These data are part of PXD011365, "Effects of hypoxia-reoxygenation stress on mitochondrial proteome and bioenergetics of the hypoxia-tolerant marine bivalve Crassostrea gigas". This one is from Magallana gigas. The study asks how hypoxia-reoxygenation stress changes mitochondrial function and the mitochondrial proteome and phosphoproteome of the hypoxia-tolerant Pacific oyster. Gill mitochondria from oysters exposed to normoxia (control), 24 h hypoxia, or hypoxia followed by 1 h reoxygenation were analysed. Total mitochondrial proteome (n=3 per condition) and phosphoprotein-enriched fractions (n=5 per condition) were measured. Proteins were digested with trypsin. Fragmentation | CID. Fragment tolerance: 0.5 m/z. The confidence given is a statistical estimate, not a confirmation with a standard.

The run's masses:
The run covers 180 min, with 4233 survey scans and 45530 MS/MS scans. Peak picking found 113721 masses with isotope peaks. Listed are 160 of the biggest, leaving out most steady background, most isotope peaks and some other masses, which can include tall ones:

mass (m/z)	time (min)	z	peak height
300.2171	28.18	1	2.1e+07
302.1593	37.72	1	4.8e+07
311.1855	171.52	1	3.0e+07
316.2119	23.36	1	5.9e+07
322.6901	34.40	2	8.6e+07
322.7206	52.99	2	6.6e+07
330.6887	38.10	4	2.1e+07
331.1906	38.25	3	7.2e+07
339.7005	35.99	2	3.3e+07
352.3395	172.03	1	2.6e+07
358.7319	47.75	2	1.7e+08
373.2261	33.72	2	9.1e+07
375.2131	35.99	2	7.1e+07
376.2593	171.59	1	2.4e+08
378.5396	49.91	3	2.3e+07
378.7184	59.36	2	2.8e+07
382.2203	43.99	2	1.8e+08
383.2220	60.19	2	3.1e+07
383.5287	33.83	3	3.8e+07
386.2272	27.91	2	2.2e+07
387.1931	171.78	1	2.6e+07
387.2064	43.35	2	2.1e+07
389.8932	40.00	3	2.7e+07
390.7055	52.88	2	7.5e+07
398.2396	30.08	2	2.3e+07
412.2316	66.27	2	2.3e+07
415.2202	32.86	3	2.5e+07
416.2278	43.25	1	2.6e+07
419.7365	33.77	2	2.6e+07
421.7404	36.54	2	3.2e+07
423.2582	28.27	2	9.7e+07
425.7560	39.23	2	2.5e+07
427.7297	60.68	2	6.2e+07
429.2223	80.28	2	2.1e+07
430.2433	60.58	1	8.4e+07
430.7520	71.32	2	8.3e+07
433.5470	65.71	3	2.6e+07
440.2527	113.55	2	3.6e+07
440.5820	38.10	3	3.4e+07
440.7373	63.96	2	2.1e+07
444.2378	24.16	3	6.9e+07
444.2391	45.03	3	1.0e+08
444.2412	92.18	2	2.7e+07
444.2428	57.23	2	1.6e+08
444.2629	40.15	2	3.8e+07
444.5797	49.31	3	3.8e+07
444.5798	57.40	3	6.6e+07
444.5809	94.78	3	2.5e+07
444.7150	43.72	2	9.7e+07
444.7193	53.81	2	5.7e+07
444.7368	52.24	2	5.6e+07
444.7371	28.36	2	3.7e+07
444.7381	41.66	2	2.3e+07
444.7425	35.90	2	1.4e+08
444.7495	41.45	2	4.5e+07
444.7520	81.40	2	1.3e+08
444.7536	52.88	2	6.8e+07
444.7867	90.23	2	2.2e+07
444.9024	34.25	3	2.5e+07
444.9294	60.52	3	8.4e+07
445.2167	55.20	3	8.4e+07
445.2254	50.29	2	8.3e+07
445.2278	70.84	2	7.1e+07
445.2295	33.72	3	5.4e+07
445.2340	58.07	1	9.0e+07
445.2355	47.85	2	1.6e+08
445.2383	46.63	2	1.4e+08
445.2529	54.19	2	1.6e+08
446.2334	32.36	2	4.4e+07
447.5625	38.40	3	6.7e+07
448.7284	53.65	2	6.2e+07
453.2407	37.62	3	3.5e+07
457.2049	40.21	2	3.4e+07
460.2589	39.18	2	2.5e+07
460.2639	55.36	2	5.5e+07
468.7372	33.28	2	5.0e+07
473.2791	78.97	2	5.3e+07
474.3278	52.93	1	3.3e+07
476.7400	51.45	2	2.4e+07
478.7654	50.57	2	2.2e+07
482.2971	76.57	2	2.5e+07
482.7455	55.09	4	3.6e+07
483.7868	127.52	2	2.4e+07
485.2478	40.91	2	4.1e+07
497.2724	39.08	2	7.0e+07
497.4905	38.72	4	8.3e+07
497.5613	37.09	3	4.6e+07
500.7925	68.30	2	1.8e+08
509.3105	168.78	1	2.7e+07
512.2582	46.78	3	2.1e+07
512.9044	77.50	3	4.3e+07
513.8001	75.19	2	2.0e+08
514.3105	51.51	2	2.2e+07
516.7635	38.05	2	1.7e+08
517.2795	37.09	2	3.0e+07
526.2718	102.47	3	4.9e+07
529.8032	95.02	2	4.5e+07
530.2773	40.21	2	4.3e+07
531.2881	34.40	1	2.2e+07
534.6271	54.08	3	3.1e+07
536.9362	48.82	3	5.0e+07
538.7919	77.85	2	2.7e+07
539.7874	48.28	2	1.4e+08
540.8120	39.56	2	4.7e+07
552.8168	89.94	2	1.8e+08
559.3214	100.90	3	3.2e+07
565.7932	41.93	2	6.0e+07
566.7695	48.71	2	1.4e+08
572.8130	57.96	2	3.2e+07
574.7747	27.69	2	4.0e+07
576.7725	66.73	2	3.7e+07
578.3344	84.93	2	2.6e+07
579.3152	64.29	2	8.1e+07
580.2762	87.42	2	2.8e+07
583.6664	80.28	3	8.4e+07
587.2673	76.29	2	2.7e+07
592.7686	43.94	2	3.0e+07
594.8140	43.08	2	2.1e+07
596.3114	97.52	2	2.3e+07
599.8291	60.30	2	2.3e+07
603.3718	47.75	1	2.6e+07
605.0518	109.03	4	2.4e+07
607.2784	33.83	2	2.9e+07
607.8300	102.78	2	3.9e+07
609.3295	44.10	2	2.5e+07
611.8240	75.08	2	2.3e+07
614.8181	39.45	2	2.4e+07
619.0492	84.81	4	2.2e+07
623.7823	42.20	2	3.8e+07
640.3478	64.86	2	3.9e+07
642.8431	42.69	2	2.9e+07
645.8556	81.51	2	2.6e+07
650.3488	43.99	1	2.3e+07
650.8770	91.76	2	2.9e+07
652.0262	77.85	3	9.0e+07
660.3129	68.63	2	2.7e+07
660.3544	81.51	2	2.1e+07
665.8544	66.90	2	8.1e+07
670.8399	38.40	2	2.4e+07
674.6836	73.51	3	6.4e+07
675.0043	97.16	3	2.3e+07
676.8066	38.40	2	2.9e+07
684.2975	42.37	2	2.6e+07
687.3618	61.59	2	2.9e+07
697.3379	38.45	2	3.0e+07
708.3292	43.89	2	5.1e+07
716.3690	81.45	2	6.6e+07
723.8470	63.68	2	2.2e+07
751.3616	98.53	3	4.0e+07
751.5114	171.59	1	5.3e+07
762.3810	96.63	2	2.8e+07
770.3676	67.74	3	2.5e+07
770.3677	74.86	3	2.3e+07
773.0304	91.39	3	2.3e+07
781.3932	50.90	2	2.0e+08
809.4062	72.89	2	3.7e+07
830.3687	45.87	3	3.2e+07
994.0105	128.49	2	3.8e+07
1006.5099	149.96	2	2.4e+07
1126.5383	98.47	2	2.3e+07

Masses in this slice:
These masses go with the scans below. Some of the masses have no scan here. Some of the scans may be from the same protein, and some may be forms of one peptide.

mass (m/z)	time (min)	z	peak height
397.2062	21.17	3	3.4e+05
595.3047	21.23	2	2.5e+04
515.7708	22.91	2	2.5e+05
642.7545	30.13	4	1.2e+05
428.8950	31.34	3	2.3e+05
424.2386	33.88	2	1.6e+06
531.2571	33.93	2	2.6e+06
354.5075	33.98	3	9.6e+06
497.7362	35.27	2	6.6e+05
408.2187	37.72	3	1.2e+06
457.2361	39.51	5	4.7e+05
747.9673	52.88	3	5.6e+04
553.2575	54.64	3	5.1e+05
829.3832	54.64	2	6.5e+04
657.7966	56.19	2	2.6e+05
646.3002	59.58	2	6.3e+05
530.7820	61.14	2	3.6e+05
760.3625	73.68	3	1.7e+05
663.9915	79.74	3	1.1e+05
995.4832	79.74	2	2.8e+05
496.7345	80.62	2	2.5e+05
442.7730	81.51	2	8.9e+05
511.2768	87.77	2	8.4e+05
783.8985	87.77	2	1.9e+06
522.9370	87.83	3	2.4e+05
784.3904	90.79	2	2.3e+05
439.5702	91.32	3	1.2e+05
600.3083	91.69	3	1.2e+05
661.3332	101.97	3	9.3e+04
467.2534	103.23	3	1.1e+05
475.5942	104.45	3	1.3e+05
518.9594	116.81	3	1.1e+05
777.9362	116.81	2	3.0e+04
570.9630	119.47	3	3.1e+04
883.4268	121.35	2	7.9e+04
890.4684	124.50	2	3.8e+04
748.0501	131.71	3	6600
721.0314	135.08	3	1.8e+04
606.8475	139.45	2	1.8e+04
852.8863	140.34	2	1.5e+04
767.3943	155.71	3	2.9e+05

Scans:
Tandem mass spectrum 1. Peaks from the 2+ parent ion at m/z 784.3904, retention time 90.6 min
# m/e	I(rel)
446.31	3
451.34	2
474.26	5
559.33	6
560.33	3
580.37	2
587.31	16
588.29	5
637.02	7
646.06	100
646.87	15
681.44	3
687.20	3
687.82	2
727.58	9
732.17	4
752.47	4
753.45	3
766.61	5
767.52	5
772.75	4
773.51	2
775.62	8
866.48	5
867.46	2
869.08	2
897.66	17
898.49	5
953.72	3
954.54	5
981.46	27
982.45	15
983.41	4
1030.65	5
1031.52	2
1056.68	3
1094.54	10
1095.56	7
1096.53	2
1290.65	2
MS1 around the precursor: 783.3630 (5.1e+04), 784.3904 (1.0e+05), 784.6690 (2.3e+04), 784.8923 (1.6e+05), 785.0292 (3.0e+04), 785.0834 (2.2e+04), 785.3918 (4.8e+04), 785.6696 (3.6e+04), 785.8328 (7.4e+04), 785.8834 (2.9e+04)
Candidates: {"GGYPVLN[+0.9840]NATEIYR": 0.55, "GGYPVLNN[+0.9840]ATEIYR": 0.45}
Fragment ions, assuming the first: [(451.34, "y3+"), (580.37, "y4+"), (681.44, "y5+"), (752.47, "y6+"), (866.48, "y7+"), (981.46, "y8+"), (1094.54, "y9+"), (1290.65, "y11+"), (646.06, "y11++"), (727.58, "y12++"), (474.26, "b5+"), (587.31, "b6+"), (446.31, "a5+"), (559.33, "a6+"), (588.29, "b6+ isotope"), (753.45, "y6+ isotope"), (867.46, "y7+ isotope"), (982.45, "y8+ isotope"), (1095.56, "y9+ isotope")]

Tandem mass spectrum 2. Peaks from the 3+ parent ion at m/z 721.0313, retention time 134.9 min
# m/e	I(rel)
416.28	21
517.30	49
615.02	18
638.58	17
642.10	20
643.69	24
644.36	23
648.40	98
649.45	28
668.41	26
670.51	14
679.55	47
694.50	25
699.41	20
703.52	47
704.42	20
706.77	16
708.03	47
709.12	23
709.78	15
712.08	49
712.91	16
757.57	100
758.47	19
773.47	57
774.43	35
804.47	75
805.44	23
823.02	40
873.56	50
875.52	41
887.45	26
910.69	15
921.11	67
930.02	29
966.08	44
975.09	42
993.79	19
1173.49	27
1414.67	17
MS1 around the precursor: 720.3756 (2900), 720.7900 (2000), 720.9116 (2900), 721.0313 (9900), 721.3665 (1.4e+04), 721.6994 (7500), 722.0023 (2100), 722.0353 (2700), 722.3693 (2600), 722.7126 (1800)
Candidates: {"VIESTDELGNDLAGVMTLQR": 0.99}
Fragment ions: [(416.28, "y3+"), (517.30, "y4+"), (648.40, "y5+"), (804.47, "y7+"), (875.52, "y8+"), (694.50, "y13++"), (910.69, "y17++"), (975.09, "y18++"), (887.45, "b8+"), (1173.49, "b11+"), (643.69, "b12++"), (679.55, "b13++"), (1414.67, "b14+"), (708.03, "b14++"), (757.57, "b15++"), (823.02, "b16++"), (873.56, "b17++"), (930.02, "b18++"), (670.51, "b13-H2O++"), (921.11, "b18-H2O++"), (649.45, "y5+ isotope"), (805.44, "y7+ isotope")]

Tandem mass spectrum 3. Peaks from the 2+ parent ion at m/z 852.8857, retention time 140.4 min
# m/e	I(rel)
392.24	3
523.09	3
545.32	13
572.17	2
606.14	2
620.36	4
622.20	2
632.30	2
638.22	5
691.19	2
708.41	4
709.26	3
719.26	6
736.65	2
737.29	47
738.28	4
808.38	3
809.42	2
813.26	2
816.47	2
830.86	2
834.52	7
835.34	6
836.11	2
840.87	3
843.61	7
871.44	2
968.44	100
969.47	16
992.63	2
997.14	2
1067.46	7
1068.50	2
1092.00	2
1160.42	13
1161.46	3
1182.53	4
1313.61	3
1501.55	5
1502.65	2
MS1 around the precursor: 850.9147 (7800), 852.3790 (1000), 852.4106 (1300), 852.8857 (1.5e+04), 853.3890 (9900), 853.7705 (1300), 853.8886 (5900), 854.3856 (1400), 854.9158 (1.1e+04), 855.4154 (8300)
Candidates: {"DFEMDVPYYPMIGK": 0.99}
Fragment ions: [(545.32, "y5+"), (708.41, "y6+"), (871.44, "y7+"), (968.44, "y8+"), (1067.46, "y9+"), (1182.53, "y10+"), (1313.61, "y11+"), (392.24, "b3+"), (523.09, "b4+"), (638.22, "b5+"), (737.29, "b6+"), (834.52, "b7+"), (1160.42, "b9+"), (1501.55, "b12+"), (719.26, "b6-H2O+"), (738.28, "b6+ isotope"), (969.47, "y8+ isotope"), (1068.50, "y9+ isotope"), (1161.46, "b9+ isotope"), (1502.65, "b12+ isotope")]

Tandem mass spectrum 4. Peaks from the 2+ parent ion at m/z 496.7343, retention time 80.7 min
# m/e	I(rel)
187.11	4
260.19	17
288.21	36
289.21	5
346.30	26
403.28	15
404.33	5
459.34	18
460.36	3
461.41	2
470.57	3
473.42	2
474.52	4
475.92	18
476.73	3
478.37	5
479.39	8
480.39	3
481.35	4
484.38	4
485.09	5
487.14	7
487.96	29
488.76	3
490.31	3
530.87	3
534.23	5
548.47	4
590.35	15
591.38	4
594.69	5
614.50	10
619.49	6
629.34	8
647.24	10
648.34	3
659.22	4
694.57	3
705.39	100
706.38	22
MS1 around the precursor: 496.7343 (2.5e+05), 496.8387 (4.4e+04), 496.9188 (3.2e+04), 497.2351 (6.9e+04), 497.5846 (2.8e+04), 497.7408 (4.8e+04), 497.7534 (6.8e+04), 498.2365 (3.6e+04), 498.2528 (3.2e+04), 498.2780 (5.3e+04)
Candidates: {"TWDMLGNR": 0.99}
Fragment ions: [(289.21, "y2+"), (346.30, "y3+"), (459.34, "y4+"), (590.35, "y5+"), (705.39, "y6+"), (288.21, "b2+"), (403.28, "b3+"), (534.23, "b4+"), (647.24, "b5+"), (629.34, "b5-H2O+"), (260.19, "a2+"), (487.96, "precursor-H2O++"), (404.33, "b3+ isotope"), (460.36, "y4+ isotope"), (591.38, "y5+ isotope"), (648.34, "b5+ isotope"), (706.38, "y6+ isotope")]

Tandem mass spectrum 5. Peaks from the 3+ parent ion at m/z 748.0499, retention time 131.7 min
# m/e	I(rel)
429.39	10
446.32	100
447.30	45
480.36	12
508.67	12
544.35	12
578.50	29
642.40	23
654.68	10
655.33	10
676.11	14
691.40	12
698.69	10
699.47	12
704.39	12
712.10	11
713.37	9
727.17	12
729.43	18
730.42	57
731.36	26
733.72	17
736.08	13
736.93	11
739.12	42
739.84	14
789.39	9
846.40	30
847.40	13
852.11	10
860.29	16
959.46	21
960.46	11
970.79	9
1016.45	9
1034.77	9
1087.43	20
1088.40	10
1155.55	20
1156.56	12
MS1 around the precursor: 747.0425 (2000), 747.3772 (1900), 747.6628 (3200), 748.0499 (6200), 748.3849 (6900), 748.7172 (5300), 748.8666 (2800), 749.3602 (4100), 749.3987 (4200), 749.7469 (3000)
Candidates: {"[+57.0215]-IMDQAMLVGAPVIGLNDSGGAR": 0.30, "something else": 0.70}
Fragment ions: [(789.39, "y8+"), (846.40, "y9+"), (1155.55, "y12+"), (578.50, "y12++"), (860.29, "b7+"), (1016.45, "b9+"), (1087.43, "b10+"), (1034.77, "b21++"), (480.36, "y10++ or b8++"), (642.40, "y14++ or b12++"), (959.46, "y10+ or b8+"), (970.79, "b19++ or y20++"), (847.40, "y9+ isotope"), (1088.40, "b10+ isotope"), (1156.56, "y12+ isotope")]

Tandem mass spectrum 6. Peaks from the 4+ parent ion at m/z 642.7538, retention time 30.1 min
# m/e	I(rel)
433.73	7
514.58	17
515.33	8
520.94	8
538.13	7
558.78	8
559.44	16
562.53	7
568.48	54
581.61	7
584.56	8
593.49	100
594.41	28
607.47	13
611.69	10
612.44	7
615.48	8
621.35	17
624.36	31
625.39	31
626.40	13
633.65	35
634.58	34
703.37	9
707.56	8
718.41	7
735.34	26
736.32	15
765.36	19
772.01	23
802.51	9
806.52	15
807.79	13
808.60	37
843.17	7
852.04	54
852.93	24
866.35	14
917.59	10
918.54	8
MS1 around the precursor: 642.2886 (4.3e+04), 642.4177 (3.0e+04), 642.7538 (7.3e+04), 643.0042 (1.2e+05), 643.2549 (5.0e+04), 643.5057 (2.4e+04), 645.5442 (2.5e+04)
Candidates: {"KC[+57.0215]YGDGHIHETDEC[+57.0215]MNC[+57.0215]NAEK": 0.99}
Fragment ions: [(621.35, "y5+"), (735.34, "y6+"), (866.35, "y7+"), (584.56, "y14+++"), (624.36, "b5+"), (707.56, "b12++"), (772.01, "b13++"), (852.04, "b14++"), (568.48, "b14+++"), (917.59, "b15++"), (718.41, "y6-NH3+"), (736.32, "y6+ isotope")]

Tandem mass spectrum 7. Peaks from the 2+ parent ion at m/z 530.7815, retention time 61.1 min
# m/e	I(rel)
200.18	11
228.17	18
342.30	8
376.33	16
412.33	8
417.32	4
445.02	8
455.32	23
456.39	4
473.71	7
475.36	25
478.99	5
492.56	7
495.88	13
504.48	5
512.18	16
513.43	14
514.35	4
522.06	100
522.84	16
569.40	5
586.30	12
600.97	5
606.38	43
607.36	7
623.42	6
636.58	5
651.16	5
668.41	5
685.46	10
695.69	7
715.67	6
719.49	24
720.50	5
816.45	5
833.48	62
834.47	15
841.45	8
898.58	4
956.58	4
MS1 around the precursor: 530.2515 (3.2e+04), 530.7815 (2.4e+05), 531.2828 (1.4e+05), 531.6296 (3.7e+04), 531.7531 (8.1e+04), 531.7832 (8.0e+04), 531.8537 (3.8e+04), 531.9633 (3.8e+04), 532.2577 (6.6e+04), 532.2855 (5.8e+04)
Candidates: {"NLNLMVNSR": 0.99}
Fragment ions: [(376.33, "y3+"), (475.36, "y4+"), (606.38, "y5+"), (719.49, "y6+"), (833.48, "y7+"), (417.32, "y7++"), (228.17, "b2+"), (342.30, "b3+"), (455.32, "b4+"), (586.30, "b5+"), (685.46, "b6+"), (816.45, "y7-NH3+"), (569.40, "b5-NH3+"), (668.41, "b6-NH3+"), (200.18, "a2+"), (522.06, "precursor-H2O++"), (456.39, "b4+ isotope"), (607.36, "y5+ isotope"), (720.50, "y6+ isotope"), (834.47, "y7+ isotope")]

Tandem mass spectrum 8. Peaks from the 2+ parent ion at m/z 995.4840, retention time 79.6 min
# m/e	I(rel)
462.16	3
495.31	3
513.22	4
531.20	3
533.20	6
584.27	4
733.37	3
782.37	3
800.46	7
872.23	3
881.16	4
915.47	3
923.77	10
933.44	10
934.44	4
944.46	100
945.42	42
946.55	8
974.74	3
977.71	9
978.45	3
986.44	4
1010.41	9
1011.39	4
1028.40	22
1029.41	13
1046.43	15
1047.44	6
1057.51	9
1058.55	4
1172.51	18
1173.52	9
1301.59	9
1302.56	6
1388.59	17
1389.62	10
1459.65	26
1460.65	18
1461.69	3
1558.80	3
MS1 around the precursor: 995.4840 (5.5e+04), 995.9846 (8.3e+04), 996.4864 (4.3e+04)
Candidates: {"TQTTVASEDIPNSLADAEK": 0.99}
Fragment ions: [(462.16, "y4+"), (533.20, "y5+"), (733.37, "y7+"), (944.46, "y9+"), (1057.51, "y10+"), (1172.51, "y11+"), (1301.59, "y12+"), (1388.59, "y13+"), (1459.65, "y14+"), (1558.80, "y15+"), (881.16, "y17++"), (531.20, "b5+"), (933.44, "b9+"), (1046.43, "b10+"), (513.22, "b5-H2O+"), (584.27, "b6-H2O+"), (800.46, "b8-H2O+"), (915.47, "b9-H2O+"), (1028.40, "b10-H2O+"), (986.44, "precursor-H2O++"), (934.44, "b9+ isotope"), (945.42, "y9+ isotope"), (1047.44, "b10+ isotope"), (1058.55, "y10+ isotope"), (1173.52, "y11+ isotope"), (1302.56, "y12+ isotope"), (1389.62, "y13+ isotope"), (1460.65, "y14+ isotope")]

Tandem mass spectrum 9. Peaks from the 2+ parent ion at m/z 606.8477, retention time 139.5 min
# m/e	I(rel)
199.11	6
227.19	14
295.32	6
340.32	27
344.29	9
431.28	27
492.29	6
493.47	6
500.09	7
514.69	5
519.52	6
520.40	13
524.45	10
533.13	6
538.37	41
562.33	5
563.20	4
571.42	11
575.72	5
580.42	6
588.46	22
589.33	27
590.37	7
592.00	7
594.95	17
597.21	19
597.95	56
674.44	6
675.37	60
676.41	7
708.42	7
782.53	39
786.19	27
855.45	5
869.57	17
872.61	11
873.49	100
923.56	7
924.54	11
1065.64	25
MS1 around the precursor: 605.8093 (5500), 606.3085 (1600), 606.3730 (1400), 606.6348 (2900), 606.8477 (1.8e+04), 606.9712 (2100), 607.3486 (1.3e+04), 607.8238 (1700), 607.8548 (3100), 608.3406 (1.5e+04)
Candidates: {"ILIPTPFSPVQ[+0.9840]": 0.99}
Fragment ions: [(344.29, "y3+"), (431.28, "y4+"), (675.37, "y6+"), (873.49, "y8+"), (227.19, "b2+"), (340.32, "b3+"), (538.37, "b5+"), (782.53, "b7+"), (869.57, "b8+"), (1065.64, "b10+"), (855.45, "y8-H2O+"), (520.40, "b5-H2O+"), (199.11, "a2+"), (597.95, "precursor-H2O++"), (676.41, "y6+ isotope")]

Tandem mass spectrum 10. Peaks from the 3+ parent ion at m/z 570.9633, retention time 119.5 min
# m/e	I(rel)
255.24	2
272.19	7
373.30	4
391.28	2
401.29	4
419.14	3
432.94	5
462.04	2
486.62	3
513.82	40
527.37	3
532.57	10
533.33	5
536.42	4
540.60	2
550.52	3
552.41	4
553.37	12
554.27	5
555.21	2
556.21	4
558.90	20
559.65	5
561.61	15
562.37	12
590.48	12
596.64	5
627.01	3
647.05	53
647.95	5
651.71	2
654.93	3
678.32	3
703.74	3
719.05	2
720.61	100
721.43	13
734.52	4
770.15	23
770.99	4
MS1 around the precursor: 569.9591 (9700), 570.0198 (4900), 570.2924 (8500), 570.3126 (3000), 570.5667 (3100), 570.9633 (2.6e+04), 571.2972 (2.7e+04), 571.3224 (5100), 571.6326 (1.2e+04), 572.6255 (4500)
Candidates: {"GDVFLDPEKVFYGPK": 0.40, "something else": 0.60}
Fragment ions: [(590.48, "y10++"), (647.05, "y11++"), (720.61, "y12++"), (770.15, "y13++"), (513.82, "y13+++"), (272.19, "b3+"), (419.14, "b4+"), (734.52, "b13++"), (401.29, "b4-H2O+"), (532.57, "b5+ or y9++")]

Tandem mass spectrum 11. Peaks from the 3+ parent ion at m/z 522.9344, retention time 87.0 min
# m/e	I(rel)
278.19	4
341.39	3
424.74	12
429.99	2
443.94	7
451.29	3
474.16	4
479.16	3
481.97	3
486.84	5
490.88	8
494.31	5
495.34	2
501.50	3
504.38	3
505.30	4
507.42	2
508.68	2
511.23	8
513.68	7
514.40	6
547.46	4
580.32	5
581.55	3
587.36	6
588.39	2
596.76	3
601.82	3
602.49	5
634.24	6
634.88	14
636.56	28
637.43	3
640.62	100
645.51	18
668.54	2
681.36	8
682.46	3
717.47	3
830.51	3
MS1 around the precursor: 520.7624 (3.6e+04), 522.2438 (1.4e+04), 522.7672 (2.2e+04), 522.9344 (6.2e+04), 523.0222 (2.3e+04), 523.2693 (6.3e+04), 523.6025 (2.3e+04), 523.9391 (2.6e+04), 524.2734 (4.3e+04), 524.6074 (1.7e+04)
Candidates: {"GGYPVLNNATEIYR": 0.99}
Fragment ions: [(451.29, "y3+"), (580.32, "y4+"), (681.36, "y5+"), (490.88, "y8++"), (547.46, "y9++"), (645.51, "y11++"), (278.19, "b3+"), (474.16, "b5+"), (587.36, "b6+"), (494.31, "b10++"), (424.74, "y7-H2O++"), (636.56, "y11-H2O++"), (588.39, "b6+ isotope"), (682.46, "y5+ isotope")]

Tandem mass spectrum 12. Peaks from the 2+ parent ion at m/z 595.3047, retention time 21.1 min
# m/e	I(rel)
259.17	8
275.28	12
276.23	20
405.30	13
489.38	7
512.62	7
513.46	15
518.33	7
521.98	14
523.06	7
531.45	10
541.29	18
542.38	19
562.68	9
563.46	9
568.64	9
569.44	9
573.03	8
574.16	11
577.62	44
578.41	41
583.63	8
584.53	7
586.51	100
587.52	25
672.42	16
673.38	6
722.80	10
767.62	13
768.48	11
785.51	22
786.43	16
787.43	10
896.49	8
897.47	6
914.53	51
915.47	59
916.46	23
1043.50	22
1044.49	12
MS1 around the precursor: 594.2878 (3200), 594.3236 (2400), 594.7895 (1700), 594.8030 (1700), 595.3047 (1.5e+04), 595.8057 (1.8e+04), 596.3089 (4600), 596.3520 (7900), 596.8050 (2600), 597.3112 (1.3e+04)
Candidates: {"FQELMHEKK": 0.99}
Fragment ions: [(275.28, "y2+"), (541.29, "y4+"), (672.42, "y5+"), (785.51, "y6+"), (914.53, "y7+"), (521.98, "y8++"), (276.23, "b2+"), (405.30, "b3+"), (518.33, "b4+"), (786.43, "b6+"), (915.47, "b7+"), (1043.50, "b8+"), (896.49, "y7-H2O+"), (259.17, "b2-NH3+"), (586.51, "precursor-H2O++"), (673.38, "y5+ isotope"), (787.43, "b6+ isotope"), (916.46, "b7+ isotope"), (1044.49, "b8+ isotope")]

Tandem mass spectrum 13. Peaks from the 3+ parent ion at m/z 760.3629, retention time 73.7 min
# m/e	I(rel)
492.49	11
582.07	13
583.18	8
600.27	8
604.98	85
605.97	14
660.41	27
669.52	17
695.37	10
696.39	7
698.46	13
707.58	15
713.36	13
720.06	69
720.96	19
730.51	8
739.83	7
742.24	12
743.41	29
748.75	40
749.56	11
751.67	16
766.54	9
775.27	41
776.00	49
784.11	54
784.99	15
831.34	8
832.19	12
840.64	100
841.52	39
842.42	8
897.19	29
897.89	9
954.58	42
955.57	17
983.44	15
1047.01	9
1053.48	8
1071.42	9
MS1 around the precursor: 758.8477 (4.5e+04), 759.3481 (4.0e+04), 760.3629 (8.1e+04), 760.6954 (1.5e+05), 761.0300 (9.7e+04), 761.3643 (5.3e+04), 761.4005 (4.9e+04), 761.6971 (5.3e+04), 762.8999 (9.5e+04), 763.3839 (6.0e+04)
Candidates: {"ADGQDLLQTEPQPHE[+14.0157]LC[+57.0215]GTR": 0.80, "something else": 0.20}
Fragment ions: [(983.44, "y8+"), (492.49, "y8++"), (604.98, "y10++"), (669.52, "y11++"), (720.06, "y12++"), (784.11, "y13++"), (840.64, "y14++"), (897.19, "y15++"), (954.58, "y16++"), (1047.01, "y18++"), (698.46, "y18+++"), (600.27, "b6+"), (713.36, "b7+"), (1071.42, "b10+"), (831.34, "y14-H2O++"), (695.37, "b7-H2O+"), (1053.48, "b19++ or b10-H2O+")]

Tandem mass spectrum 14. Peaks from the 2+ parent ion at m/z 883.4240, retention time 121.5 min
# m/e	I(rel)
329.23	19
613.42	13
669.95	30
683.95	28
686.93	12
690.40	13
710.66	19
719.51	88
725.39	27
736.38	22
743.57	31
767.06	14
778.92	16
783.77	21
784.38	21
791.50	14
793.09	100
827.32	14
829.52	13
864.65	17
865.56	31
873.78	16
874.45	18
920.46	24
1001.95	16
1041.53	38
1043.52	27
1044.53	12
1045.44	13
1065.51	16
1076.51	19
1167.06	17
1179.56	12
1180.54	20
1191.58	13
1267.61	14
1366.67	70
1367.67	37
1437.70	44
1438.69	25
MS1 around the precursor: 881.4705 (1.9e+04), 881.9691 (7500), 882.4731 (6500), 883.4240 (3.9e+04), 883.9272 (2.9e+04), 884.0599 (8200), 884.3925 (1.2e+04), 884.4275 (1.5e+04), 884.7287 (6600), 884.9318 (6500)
Candidates: {"LFNEADGVETWIDEK": 0.90}
Fragment ions: [(791.50, "y6+"), (920.46, "y7+"), (1191.58, "y10+"), (829.52, "b8-NH3+"), (690.40, "y5+ or b6+"), (1076.51, "y9+ or b10+"), (874.45, "precursor-H2O++")]

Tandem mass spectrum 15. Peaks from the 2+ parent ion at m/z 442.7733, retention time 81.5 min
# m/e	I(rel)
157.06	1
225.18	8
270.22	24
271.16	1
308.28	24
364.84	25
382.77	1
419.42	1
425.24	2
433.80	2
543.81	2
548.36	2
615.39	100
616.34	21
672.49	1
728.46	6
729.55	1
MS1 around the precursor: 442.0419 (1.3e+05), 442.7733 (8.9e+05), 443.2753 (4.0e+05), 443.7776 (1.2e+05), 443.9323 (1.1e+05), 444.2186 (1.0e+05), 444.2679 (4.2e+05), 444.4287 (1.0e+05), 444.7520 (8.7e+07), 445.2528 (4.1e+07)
Candidates: {"GVIPVMLR": 0.90}
Fragment ions: [(615.39, "y5+"), (308.28, "y5++"), (728.46, "y6+"), (364.84, "y6++"), (270.22, "b3+"), (433.80, "precursor-H2O++"), (616.34, "y5+ isotope"), (729.55, "y6+ isotope")]

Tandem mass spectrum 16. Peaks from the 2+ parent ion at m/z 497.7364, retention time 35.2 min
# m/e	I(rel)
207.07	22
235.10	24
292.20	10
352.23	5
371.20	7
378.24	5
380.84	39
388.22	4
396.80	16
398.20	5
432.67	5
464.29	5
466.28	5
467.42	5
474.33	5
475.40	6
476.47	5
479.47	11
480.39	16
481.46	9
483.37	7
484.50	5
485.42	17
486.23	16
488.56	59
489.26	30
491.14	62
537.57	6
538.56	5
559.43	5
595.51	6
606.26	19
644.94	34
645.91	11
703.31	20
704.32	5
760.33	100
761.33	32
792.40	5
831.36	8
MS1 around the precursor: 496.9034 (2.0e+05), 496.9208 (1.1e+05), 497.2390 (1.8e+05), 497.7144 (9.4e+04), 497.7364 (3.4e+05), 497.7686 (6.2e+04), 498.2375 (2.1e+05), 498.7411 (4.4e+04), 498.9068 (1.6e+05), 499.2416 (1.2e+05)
Candidates: {"YAGPIDC[+57.0215]AK": 0.99}
Fragment ions: [(378.24, "y3+"), (606.26, "y5+"), (703.31, "y6+"), (352.23, "y6++"), (760.33, "y7+"), (380.84, "y7++"), (831.36, "y8+"), (235.10, "b2+"), (292.20, "b3+"), (371.20, "b4-H2O+"), (207.07, "a2+"), (474.33, "a5+"), (488.56, "precursor-H2O++"), (704.32, "y6+ isotope"), (761.33, "y7+ isotope")]

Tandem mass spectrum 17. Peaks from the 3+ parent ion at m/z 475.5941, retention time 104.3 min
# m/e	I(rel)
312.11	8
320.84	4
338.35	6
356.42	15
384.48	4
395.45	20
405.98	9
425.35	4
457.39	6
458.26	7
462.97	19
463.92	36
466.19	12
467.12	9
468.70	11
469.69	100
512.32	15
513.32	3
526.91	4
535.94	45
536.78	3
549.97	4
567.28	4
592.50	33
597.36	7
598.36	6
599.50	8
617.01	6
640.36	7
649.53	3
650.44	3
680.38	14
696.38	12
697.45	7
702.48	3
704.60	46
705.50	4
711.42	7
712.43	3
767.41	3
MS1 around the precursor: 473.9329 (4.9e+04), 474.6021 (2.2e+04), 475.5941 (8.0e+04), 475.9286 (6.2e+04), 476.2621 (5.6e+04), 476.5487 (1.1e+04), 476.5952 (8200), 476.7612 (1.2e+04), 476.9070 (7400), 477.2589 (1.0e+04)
Candidates: {"QLLEMVAQSLHR": 0.99}
Fragment ions: [(312.11, "y2+"), (425.35, "y3+"), (512.32, "y4+"), (640.36, "y5+"), (711.42, "y6+"), (356.42, "y6++"), (405.98, "y7++"), (535.94, "y9++"), (592.50, "y10++"), (395.45, "y10+++"), (457.39, "b8++"), (466.19, "b4-H2O+"), (597.36, "b5-H2O+"), (696.38, "b6-H2O+"), (469.69, "precursor-H2O+++"), (513.32, "y4+ isotope"), (697.45, "b6-H2O+ isotope"), (712.43, "y6+ isotope")]

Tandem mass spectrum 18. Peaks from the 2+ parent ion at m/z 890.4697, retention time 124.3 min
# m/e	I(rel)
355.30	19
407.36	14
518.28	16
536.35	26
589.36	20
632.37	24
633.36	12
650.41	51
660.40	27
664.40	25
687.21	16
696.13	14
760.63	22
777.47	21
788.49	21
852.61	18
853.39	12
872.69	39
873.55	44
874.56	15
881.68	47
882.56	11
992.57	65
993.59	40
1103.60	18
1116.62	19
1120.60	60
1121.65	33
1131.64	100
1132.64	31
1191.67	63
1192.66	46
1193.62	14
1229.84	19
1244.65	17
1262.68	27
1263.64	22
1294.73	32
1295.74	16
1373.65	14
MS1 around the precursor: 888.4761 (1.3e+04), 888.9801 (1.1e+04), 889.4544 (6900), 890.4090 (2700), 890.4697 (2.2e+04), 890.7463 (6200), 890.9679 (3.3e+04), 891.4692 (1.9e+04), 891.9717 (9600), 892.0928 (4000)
Candidates: {"FLEQAAQTNLQEFLK": 0.99}
Fragment ions: [(407.36, "y3+"), (536.35, "y4+"), (664.40, "y5+"), (777.47, "y6+"), (992.57, "y8+"), (1120.60, "y9+"), (1191.67, "y10+"), (1262.68, "y11+"), (696.13, "y12++"), (760.63, "y13++"), (518.28, "b4+"), (589.36, "b5+"), (660.40, "b6+"), (788.49, "b7+"), (1116.62, "b10+"), (1244.65, "b11+"), (1373.65, "b12+"), (1103.60, "y9-NH3+"), (632.37, "a6+"), (881.68, "precursor-H2O++"), (993.59, "y8+ isotope"), (1121.65, "y9+ isotope"), (1192.66, "y10+ isotope"), (1263.64, "y11+ isotope")]

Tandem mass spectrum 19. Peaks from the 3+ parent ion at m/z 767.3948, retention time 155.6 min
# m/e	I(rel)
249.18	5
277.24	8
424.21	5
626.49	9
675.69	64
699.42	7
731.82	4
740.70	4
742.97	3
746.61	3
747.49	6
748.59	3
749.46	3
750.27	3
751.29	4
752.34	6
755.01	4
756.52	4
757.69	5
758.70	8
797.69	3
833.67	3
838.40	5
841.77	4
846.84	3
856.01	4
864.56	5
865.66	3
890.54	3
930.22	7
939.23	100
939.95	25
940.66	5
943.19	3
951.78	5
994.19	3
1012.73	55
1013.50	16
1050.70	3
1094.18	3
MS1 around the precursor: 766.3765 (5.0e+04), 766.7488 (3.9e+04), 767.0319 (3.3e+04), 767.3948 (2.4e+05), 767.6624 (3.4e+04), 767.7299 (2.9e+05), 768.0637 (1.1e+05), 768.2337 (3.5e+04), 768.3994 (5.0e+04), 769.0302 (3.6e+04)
Candidates: {"IYFPSGTYVHALLQDYTGVR": 0.90}
Fragment ions: [(838.40, "y7+"), (890.54, "y16++"), (939.23, "y17++"), (626.49, "y17+++"), (1012.73, "y18++"), (1094.18, "y19++"), (277.24, "b2+"), (424.21, "b3+"), (731.82, "b13++"), (249.18, "a2+"), (675.69, "b12++ or y18+++")]

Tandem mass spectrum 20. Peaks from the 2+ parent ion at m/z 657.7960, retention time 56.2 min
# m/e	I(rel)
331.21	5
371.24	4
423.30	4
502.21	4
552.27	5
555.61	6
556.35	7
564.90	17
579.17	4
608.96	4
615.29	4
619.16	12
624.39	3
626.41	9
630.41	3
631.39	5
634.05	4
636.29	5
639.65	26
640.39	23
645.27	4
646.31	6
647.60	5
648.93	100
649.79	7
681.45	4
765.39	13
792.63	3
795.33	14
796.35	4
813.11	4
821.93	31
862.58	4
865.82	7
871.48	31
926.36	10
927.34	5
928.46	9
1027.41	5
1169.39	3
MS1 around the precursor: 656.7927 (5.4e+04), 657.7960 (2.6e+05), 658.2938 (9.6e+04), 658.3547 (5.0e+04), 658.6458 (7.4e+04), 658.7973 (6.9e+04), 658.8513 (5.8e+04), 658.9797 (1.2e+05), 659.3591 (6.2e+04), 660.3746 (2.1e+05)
Candidates: {"ADTTMNEEYLK": 0.98}
Fragment ions: [(423.30, "y3+"), (552.27, "y4+"), (681.45, "y5+"), (795.33, "y6+"), (926.36, "y7+"), (564.90, "y9++"), (634.05, "b6+"), (371.24, "b4-H2O+"), (502.21, "b5-H2O+"), (648.93, "precursor-H2O++"), (796.35, "y6+ isotope"), (927.34, "y7+ isotope")]

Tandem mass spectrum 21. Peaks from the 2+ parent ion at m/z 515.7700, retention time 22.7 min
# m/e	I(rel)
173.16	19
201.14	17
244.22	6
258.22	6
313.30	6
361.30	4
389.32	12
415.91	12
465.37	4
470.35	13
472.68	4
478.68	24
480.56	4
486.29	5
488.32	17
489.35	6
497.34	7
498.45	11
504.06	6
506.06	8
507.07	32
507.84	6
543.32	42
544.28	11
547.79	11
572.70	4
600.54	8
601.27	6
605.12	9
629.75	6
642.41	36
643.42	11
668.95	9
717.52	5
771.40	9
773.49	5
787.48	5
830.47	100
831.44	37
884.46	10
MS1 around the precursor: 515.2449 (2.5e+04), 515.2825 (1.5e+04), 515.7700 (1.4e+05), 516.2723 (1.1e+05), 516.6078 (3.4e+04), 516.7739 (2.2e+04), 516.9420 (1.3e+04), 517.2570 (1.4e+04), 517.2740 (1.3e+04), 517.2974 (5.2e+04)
Candidates: {"TVGMVGNQPK": 0.99}
Fragment ions: [(244.22, "y2+"), (486.29, "y4+"), (543.32, "y5+"), (642.41, "y6+"), (773.49, "y7+"), (830.47, "y8+"), (415.91, "y8++"), (465.37, "y9++"), (201.14, "b2+"), (258.22, "b3+"), (389.32, "b4+"), (488.32, "b5+"), (787.48, "b8+"), (884.46, "b9+"), (470.35, "b5-H2O+"), (173.16, "a2+"), (361.30, "a4+"), (507.07, "precursor-H2O++"), (489.35, "b5+ isotope"), (544.28, "y5+ isotope"), (643.42, "y6+ isotope"), (831.44, "y8+ isotope")]

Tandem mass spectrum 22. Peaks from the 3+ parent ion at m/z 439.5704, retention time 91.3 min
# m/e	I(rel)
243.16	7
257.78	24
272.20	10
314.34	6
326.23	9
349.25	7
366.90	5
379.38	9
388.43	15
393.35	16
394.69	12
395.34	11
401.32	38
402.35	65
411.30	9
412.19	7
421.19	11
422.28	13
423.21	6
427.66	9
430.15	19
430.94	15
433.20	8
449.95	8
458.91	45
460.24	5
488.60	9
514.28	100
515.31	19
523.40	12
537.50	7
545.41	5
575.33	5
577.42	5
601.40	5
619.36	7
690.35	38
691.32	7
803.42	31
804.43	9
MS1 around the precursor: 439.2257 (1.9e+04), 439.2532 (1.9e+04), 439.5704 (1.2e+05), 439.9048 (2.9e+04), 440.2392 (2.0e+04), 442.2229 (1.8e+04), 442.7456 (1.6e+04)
Candidates: {"RGFVDDIIEPR": 0.99}
Fragment ions: [(272.20, "y2+"), (401.32, "y3+"), (514.28, "y4+"), (257.78, "y4++"), (314.34, "y5++"), (460.24, "b4+"), (575.33, "b5+"), (690.35, "b6+"), (803.42, "b7+"), (402.35, "b7++"), (458.91, "b8++"), (523.40, "b9++"), (393.35, "b7-H2O++"), (449.95, "b8-H2O++"), (515.31, "y4+ isotope"), (691.32, "b6+ isotope"), (804.43, "b7+ isotope")]

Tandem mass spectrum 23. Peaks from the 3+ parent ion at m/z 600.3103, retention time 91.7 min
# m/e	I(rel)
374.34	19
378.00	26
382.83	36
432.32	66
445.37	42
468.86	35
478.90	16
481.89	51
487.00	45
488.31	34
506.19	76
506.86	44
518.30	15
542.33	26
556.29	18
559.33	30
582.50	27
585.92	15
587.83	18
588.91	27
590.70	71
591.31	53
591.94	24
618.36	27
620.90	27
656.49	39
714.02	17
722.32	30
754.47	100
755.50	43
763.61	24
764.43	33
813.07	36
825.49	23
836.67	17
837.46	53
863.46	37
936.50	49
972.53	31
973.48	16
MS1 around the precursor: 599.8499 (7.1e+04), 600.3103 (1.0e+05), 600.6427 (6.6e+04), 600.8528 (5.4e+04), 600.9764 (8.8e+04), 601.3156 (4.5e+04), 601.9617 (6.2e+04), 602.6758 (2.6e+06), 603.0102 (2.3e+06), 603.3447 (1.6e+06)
Candidates: {"HQALENAVVDYADVVR": 0.99}
Fragment ions: [(488.31, "y4+"), (559.33, "y5+"), (722.32, "y6+"), (837.46, "y7+"), (936.50, "y8+"), (468.86, "y8++"), (518.30, "y9++"), (764.43, "b7+"), (382.83, "b7++"), (863.46, "b8+"), (432.32, "b8++"), (481.89, "b9++"), (620.90, "b11++"), (656.49, "b12++"), (714.02, "b13++"), (763.61, "b14++"), (813.07, "b15++"), (542.33, "y5-NH3+")]

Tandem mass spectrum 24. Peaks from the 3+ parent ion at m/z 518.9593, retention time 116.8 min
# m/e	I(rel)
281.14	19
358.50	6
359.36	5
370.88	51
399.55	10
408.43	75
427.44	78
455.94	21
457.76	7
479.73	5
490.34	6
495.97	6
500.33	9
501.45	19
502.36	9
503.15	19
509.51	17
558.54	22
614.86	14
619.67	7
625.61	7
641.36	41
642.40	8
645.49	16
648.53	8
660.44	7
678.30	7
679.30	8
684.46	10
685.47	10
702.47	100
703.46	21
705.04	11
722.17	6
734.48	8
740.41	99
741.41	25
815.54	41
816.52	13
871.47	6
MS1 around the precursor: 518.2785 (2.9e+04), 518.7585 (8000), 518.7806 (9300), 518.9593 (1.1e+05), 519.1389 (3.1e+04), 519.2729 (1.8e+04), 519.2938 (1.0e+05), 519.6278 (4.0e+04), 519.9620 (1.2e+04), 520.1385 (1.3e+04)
Candidates: {"HLFDQVIGNTGLLK": 0.90}
Fragment ions: [(645.49, "y6+"), (702.47, "y7+"), (815.54, "y8+"), (408.43, "y8++"), (457.76, "y9++"), (641.36, "b5+"), (740.41, "b6+"), (370.88, "b6++"), (427.44, "b7++"), (455.94, "b8++"), (648.53, "b12++"), (705.04, "b13++"), (684.46, "y7-H2O+"), (642.40, "b5+ isotope"), (703.46, "y7+ isotope"), (741.41, "b6+ isotope"), (816.52, "y8+ isotope")]

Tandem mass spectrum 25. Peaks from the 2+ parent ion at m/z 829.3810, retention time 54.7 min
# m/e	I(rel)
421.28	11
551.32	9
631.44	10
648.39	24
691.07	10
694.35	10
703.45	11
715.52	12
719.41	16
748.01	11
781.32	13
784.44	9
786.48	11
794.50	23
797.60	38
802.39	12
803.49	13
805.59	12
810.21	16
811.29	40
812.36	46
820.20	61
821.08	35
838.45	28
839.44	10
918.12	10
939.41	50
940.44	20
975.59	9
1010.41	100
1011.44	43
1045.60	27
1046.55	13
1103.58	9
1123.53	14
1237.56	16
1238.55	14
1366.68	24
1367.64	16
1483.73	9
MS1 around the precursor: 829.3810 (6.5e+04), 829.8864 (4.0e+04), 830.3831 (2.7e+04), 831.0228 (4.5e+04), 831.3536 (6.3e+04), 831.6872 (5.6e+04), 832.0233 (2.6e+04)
Candidates: {"YKENIATGSMLC[+57.0215]DR": 0.90}
Fragment ions: [(694.35, "y5+"), (781.32, "y6+"), (838.45, "y7+"), (939.41, "y8+"), (1010.41, "y9+"), (1123.53, "y10+"), (1237.56, "y11+"), (1366.68, "y12+"), (748.01, "y13++"), (421.28, "b3+"), (648.39, "b5+"), (719.41, "b6+"), (1483.73, "b13+"), (631.44, "b5-NH3+"), (802.39, "b7-H2O+"), (803.49, "b7-NH3+"), (820.20, "precursor-H2O++"), (839.44, "y7+ isotope"), (940.44, "y8+ isotope"), (1011.44, "y9+ isotope"), (1238.55, "y11+ isotope"), (1367.64, "y12+ isotope")]

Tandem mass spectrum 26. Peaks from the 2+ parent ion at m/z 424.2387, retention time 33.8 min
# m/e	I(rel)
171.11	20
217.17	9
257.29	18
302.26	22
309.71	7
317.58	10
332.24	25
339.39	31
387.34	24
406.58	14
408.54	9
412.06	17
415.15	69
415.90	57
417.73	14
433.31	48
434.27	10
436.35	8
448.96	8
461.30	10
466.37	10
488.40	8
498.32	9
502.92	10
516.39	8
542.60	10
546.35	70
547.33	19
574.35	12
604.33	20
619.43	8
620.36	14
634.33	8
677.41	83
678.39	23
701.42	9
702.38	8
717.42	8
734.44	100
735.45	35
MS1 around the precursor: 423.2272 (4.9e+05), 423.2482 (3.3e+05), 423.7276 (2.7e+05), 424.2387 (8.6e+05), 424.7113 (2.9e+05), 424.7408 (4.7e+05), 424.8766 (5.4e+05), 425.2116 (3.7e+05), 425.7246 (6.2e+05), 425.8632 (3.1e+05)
Candidates: {"IGMITGQK": 0.99}
Fragment ions: [(332.24, "y3+"), (433.31, "y4+"), (217.17, "y4++"), (546.35, "y5+"), (677.41, "y6+"), (339.39, "y6++"), (734.44, "y7+"), (171.11, "b2+"), (302.26, "b3+"), (516.39, "b5+"), (701.42, "b7+"), (257.29, "y2-H2O+"), (717.42, "y7-NH3+"), (498.32, "b5-H2O+"), (415.15, "precursor-H2O++"), (434.27, "y4+ isotope"), (547.33, "y5+ isotope"), (678.39, "y6+ isotope"), (735.45, "y7+ isotope")]

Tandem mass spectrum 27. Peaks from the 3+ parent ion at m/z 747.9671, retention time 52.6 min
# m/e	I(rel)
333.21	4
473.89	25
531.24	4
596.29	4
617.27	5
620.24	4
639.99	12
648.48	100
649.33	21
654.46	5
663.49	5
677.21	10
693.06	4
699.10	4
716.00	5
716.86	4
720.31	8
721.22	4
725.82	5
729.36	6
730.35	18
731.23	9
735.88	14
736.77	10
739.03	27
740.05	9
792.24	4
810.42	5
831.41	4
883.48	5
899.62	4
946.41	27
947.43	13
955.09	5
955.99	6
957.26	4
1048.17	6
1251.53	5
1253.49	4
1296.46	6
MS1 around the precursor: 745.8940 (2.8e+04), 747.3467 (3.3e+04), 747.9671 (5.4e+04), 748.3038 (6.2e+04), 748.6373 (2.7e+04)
Candidates: {"FRC[+57.0215]NVDC[+57.0215]DNDPENC[+57.0215]IGEK": 0.90}
Fragment ions: [(333.21, "y3+"), (720.31, "y6+"), (946.41, "y8+"), (473.89, "y8++"), (531.24, "y9++"), (725.82, "y12++"), (699.10, "y17+++"), (677.21, "b5+"), (792.24, "b6+"), (1296.46, "b10+"), (648.48, "b10++"), (831.41, "y7-H2O+"), (639.99, "b10-H2O++"), (721.22, "y6+ isotope"), (947.43, "y8+ isotope")]

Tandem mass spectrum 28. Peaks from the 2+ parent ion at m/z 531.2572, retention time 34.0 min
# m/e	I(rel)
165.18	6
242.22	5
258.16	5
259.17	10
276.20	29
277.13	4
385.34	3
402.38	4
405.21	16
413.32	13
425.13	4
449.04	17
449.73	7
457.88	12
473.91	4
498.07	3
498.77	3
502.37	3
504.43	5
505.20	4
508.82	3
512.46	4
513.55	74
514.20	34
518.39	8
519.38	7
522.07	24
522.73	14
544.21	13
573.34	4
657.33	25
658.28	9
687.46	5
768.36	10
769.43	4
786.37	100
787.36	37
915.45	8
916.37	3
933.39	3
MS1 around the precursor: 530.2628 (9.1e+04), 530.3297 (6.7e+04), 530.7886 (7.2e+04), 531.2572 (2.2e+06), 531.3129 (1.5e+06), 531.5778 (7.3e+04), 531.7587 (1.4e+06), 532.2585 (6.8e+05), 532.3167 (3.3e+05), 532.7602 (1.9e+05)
Relative to scan 12, this peptide measures about 128.10 Da lighter. The peaks in common include that scan's b3+, b4+ and b7+. Shifted by that mass, divided by the ion's charge: scan 12's y4+ to 413.32 (y3+ here), y5+ to 544.21 (y4+ here), y6+ to 657.33 (y5+ here), y7+ to 786.37 (y6+ here), y8++ to 457.88 (y7++ here).
Candidates: {"FQELMHEK": 0.99}
Fragment ions: [(413.32, "y3+"), (544.21, "y4+"), (657.33, "y5+"), (786.37, "y6+"), (457.88, "y7++"), (405.21, "b3+"), (518.39, "b4+"), (915.45, "b7+"), (259.17, "b2-NH3+ or y2-NH3+"), (276.20, "y2+ or b2+"), (768.36, "b6-H2O+ or y6-H2O+"), (522.07, "precursor-H2O++"), (658.28, "y5+ isotope"), (787.36, "y6+ isotope"), (916.37, "b7+ isotope")]

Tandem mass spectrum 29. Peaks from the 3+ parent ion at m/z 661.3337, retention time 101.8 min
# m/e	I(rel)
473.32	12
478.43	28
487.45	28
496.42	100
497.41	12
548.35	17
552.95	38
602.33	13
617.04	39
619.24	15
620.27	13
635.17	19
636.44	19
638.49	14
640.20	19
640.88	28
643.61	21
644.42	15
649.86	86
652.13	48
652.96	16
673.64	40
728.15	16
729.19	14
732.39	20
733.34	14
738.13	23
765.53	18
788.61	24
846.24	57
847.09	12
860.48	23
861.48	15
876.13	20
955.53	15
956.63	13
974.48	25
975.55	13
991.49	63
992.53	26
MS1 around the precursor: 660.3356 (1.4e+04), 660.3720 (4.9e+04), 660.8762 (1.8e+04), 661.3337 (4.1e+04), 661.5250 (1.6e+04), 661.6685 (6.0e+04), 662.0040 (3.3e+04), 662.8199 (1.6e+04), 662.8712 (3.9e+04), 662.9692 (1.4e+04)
Candidates: {"QYDTELKLPEESNFIR": 0.99}
Fragment ions: [(636.44, "y5+"), (552.95, "y9++"), (617.04, "y10++"), (673.64, "y11++"), (738.13, "y12++"), (788.61, "y13++"), (846.24, "y14++"), (732.39, "b6-H2O+"), (860.48, "b7-H2O+"), (487.45, "b8-H2O++ or y8-H2O++"), (496.42, "y8++ or b8++"), (765.53, "y6+ or b13-H2O++"), (991.49, "y8+ or b8+"), (861.48, "b7-H2O+ isotope")]

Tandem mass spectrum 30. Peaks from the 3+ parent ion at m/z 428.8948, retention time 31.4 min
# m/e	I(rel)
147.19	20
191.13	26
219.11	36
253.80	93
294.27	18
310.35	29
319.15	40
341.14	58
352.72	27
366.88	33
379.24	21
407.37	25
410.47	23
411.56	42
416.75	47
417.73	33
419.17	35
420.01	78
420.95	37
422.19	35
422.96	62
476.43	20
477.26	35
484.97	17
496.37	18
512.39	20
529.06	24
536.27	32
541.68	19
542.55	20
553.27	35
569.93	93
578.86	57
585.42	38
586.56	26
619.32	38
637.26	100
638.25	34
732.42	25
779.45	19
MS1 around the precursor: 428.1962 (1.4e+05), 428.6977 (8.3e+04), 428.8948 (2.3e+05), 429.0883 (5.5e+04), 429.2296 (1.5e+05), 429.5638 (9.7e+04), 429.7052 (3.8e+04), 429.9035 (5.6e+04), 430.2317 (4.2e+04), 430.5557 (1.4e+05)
Candidates: {"HRPDLIQYDK": 0.99}
Fragment ions: [(147.19, "y1+"), (553.27, "y4+"), (779.45, "y6+"), (496.37, "y8++"), (294.27, "b2+"), (253.80, "b4++"), (619.32, "b5+"), (310.35, "b5++"), (732.42, "b6+"), (366.88, "b6++"), (512.39, "b8++"), (569.93, "b9++"), (422.96, "precursor-H2O+++")]

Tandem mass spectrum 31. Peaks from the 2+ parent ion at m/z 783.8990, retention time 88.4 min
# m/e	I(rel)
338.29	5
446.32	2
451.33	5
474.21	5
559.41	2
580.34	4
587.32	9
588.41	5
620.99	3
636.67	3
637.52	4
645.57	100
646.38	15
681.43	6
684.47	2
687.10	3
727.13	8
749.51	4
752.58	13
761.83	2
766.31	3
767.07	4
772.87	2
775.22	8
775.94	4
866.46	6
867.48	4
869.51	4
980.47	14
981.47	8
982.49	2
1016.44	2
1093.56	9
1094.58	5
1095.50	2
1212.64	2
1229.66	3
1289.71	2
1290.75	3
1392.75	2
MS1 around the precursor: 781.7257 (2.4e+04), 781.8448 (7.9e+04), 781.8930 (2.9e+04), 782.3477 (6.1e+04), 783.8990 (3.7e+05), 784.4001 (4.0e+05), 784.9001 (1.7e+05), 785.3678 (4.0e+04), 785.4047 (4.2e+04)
The same neutral mass as scan 11, in a different charge state. The peaks in common include that scan's b5+, b6+, y3+, y4+, y5+ and y11++.
Candidates: {"GGYPVLNNATEIYR": 0.99}
Fragment ions: [(338.29, "y2+"), (451.33, "y3+"), (580.34, "y4+"), (681.43, "y5+"), (752.58, "y6+"), (866.46, "y7+"), (980.47, "y8+"), (1093.56, "y9+"), (1289.71, "y11+"), (645.57, "y11++"), (727.13, "y12++"), (474.21, "b5+"), (587.32, "b6+"), (1229.66, "b12+"), (1392.75, "b13+"), (684.47, "b7-NH3+"), (869.51, "b9-NH3+"), (1212.64, "b12-NH3+"), (446.32, "a5+"), (559.41, "a6+"), (775.22, "precursor-H2O++"), (867.48, "y7+ isotope"), (981.47, "y8+ isotope"), (1094.58, "y9+ isotope")]

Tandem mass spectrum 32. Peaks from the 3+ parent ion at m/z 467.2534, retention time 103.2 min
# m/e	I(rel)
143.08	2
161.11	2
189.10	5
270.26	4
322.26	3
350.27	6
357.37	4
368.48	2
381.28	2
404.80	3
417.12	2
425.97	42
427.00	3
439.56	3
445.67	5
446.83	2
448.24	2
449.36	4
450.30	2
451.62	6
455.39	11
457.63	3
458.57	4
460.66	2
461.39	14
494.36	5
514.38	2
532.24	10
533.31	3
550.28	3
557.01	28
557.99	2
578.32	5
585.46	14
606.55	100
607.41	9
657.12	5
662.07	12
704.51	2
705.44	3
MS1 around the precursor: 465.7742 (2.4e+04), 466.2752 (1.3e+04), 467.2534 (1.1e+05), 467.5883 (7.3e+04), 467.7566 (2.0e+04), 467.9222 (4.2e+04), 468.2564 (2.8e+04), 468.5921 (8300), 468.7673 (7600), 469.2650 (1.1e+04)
Candidates: {"STVFDDKILSFK": 0.99}
Fragment ions: [(494.36, "y4+"), (368.48, "y6++"), (425.97, "y7++"), (557.01, "y9++"), (606.55, "y10++"), (657.12, "y11++"), (189.10, "b2+"), (550.28, "b5+"), (270.26, "b3-H2O+"), (532.24, "b5-H2O+"), (461.39, "precursor-H2O+++"), (533.31, "b5-H2O+ isotope")]

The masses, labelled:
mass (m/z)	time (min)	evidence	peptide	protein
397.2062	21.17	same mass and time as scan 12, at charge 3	FQELMHEKK	NIPSNAP domain-containing protein (A0A8W8KDJ5)
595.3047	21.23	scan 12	FQELMHEKK	NIPSNAP domain-containing protein (A0A8W8KDJ5)
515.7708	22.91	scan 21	TVGMVGNQPK	Propionyl-CoA carboxylase beta chain, mitochondrial (K1RNB5)
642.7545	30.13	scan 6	KC[+57.0215]YGDGHIHETDEC[+57.0215]MNC[+57.0215]NAEK	VWFD domain-containing protein (A0A8W8J1J2)
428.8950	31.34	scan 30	HRPDLIQYDK	Spectrin beta chain (K1QFR9)
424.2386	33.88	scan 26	IGMITGQK	VWFD domain-containing protein (A0A8W8J1J2)
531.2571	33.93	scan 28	FQELMHEK	NIPSNAP domain-containing protein (A0A8W8KDJ5)
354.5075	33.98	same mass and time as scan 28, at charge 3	FQELMHEK	NIPSNAP domain-containing protein (A0A8W8KDJ5)
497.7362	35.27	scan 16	YAGPIDC[+57.0215]AK	Mitochondrial carnitine/acylcarnitine carrier protein (A0A8W8LW95)
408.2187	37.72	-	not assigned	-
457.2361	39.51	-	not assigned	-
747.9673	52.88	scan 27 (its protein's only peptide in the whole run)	FRC[+57.0215]NVDC[+57.0215]DNDPENC[+57.0215]IGEK	Alpha-galactosidase (K1QE94) (rests on one peptide)
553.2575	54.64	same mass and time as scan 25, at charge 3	YKENIATGSMLC[+57.0215]DR	VWFD domain-containing protein (A0A8W8J1J2)
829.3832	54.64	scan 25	YKENIATGSMLC[+57.0215]DR	VWFD domain-containing protein (A0A8W8J1J2)
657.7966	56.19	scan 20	ADTTMNEEYLK	Uncharacterized protein (A0A8W8LTR2)
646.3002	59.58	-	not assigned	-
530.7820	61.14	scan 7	NLNLMVNSR	Spectrin beta chain (K1QFR9)
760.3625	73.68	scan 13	ADGQDLLQTEPQPHE[+14.0157]LC[+57.0215]GTR (uncertain)	VWFD domain-containing protein (A0A8W8J1J2), if the peptide is right
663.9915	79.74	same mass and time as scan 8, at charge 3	TQTTVASEDIPNSLADAEK	Spectrin beta chain (K1QFR9)
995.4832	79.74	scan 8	TQTTVASEDIPNSLADAEK	Spectrin beta chain (K1QFR9)
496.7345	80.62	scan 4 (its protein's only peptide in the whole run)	TWDMLGNR	Membrane magnesium transporter (K1PHS9) (rests on one peptide)
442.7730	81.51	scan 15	GVIPVMLR	Mitochondrial carnitine/acylcarnitine carrier protein (A0A8W8LW95)
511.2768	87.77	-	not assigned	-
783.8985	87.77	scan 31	GGYPVLNNATEIYR	NIPSNAP domain-containing protein (A0A8W8KDJ5)
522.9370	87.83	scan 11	GGYPVLNNATEIYR	NIPSNAP domain-containing protein (A0A8W8KDJ5)
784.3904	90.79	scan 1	GGYPVLN[+0.9840]NATEIYR (site uncertain)	NIPSNAP domain-containing protein (A0A8W8KDJ5)
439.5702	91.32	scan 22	RGFVDDIIEPR	Propionyl-CoA carboxylase beta chain, mitochondrial (K1RNB5)
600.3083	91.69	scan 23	HQALENAVVDYADVVR	Spectrin beta chain (K1QFR9)
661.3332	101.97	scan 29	QYDTELKLPEESNFIR	Vitellogenin (A0A8W8LNZ3)
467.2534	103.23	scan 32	STVFDDKILSFK	Vitellogenin (A0A8W8LNZ3)
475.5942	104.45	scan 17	QLLEMVAQSLHR	Vitellogenin (A0A8W8LNZ3)
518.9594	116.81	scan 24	HLFDQVIGNTGLLK	ABC-type glutathione-S-conjugate transporter (K1PZ06)
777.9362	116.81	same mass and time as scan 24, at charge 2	HLFDQVIGNTGLLK	ABC-type glutathione-S-conjugate transporter (K1PZ06)
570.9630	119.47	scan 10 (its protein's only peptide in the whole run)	GDVFLDPEKVFYGPK (only a guess)	Peroxiredoxin-like 2A (A0A8W8LJ43), if the peptide is right (rests on one peptide)
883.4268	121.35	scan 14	LFNEADGVETWIDEK	Spectrin beta chain (K1QFR9)
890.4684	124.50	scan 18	FLEQAAQTNLQEFLK	Importin subunit beta-1 (K1R2V1)
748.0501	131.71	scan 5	[+57.0215]-IMDQAMLVGAPVIGLNDSGGAR (only a guess)	Propionyl-CoA carboxylase beta chain, mitochondrial (K1RNB5), if the peptide is right
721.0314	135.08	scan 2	VIESTDELGNDLAGVMTLQR	Spectrin beta chain (K1QFR9)
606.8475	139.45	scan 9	ILIPTPFSPVQ[+0.9840]	NIPSNAP domain-containing protein (A0A8W8KDJ5)
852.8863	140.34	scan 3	DFEMDVPYYPMIGK	Vitellogenin (A0A8W8LNZ3)
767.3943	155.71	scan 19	IYFPSGTYVHALLQDYTGVR	VWFD domain-containing protein (A0A8W8J1J2)

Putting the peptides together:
- Scans 1, 9, 11, 12, 28 and 31: 4 peptides of NIPSNAP domain-containing protein (A0A8W8KDJ5, Magallana gigas). These scans cover residues 108-116, 143-156 and 298-308 of its 308 residues.
- Scans 2, 7, 8, 14, 23 and 30: 6 peptides of Spectrin beta chain (CGI_10013845, K1QFR9, Magallana gigas). These scans cover residues 206-215, 849-863, 972-991, 1076-1094, 1630-1645 and 1891-1899 of its 2419 residues.
- Scans 3, 17, 29 and 32: 4 peptides of Vitellogenin (A0A8W8LNZ3, Magallana gigas). These scans cover residues 593-604, 683-694, 1098-1111 and 2168-2183 of its 2512 residues.
- Scans 6, 19, 25 and 26: 4 peptides of VWFD domain-containing protein (A0A8W8J1J2, Magallana gigas). These scans cover residues 39-52, 347-354, 488-507 and 931-951 of its 1035 residues. Scan 13 may belong here too.
- Scans 15 and 16: 2 peptides of Mitochondrial carnitine/acylcarnitine carrier protein (A0A8W8LW95, Magallana gigas). These scans cover residues 145-153 and 264-271 of its 296 residues.
- Scans 21 and 22: 2 peptides of Propionyl-CoA carboxylase beta chain, mitochondrial (CGI_10018049, K1RNB5, Magallana gigas). These scans cover residues 357-366 and 504-514 of its 544 residues. Scan 5 may belong here too.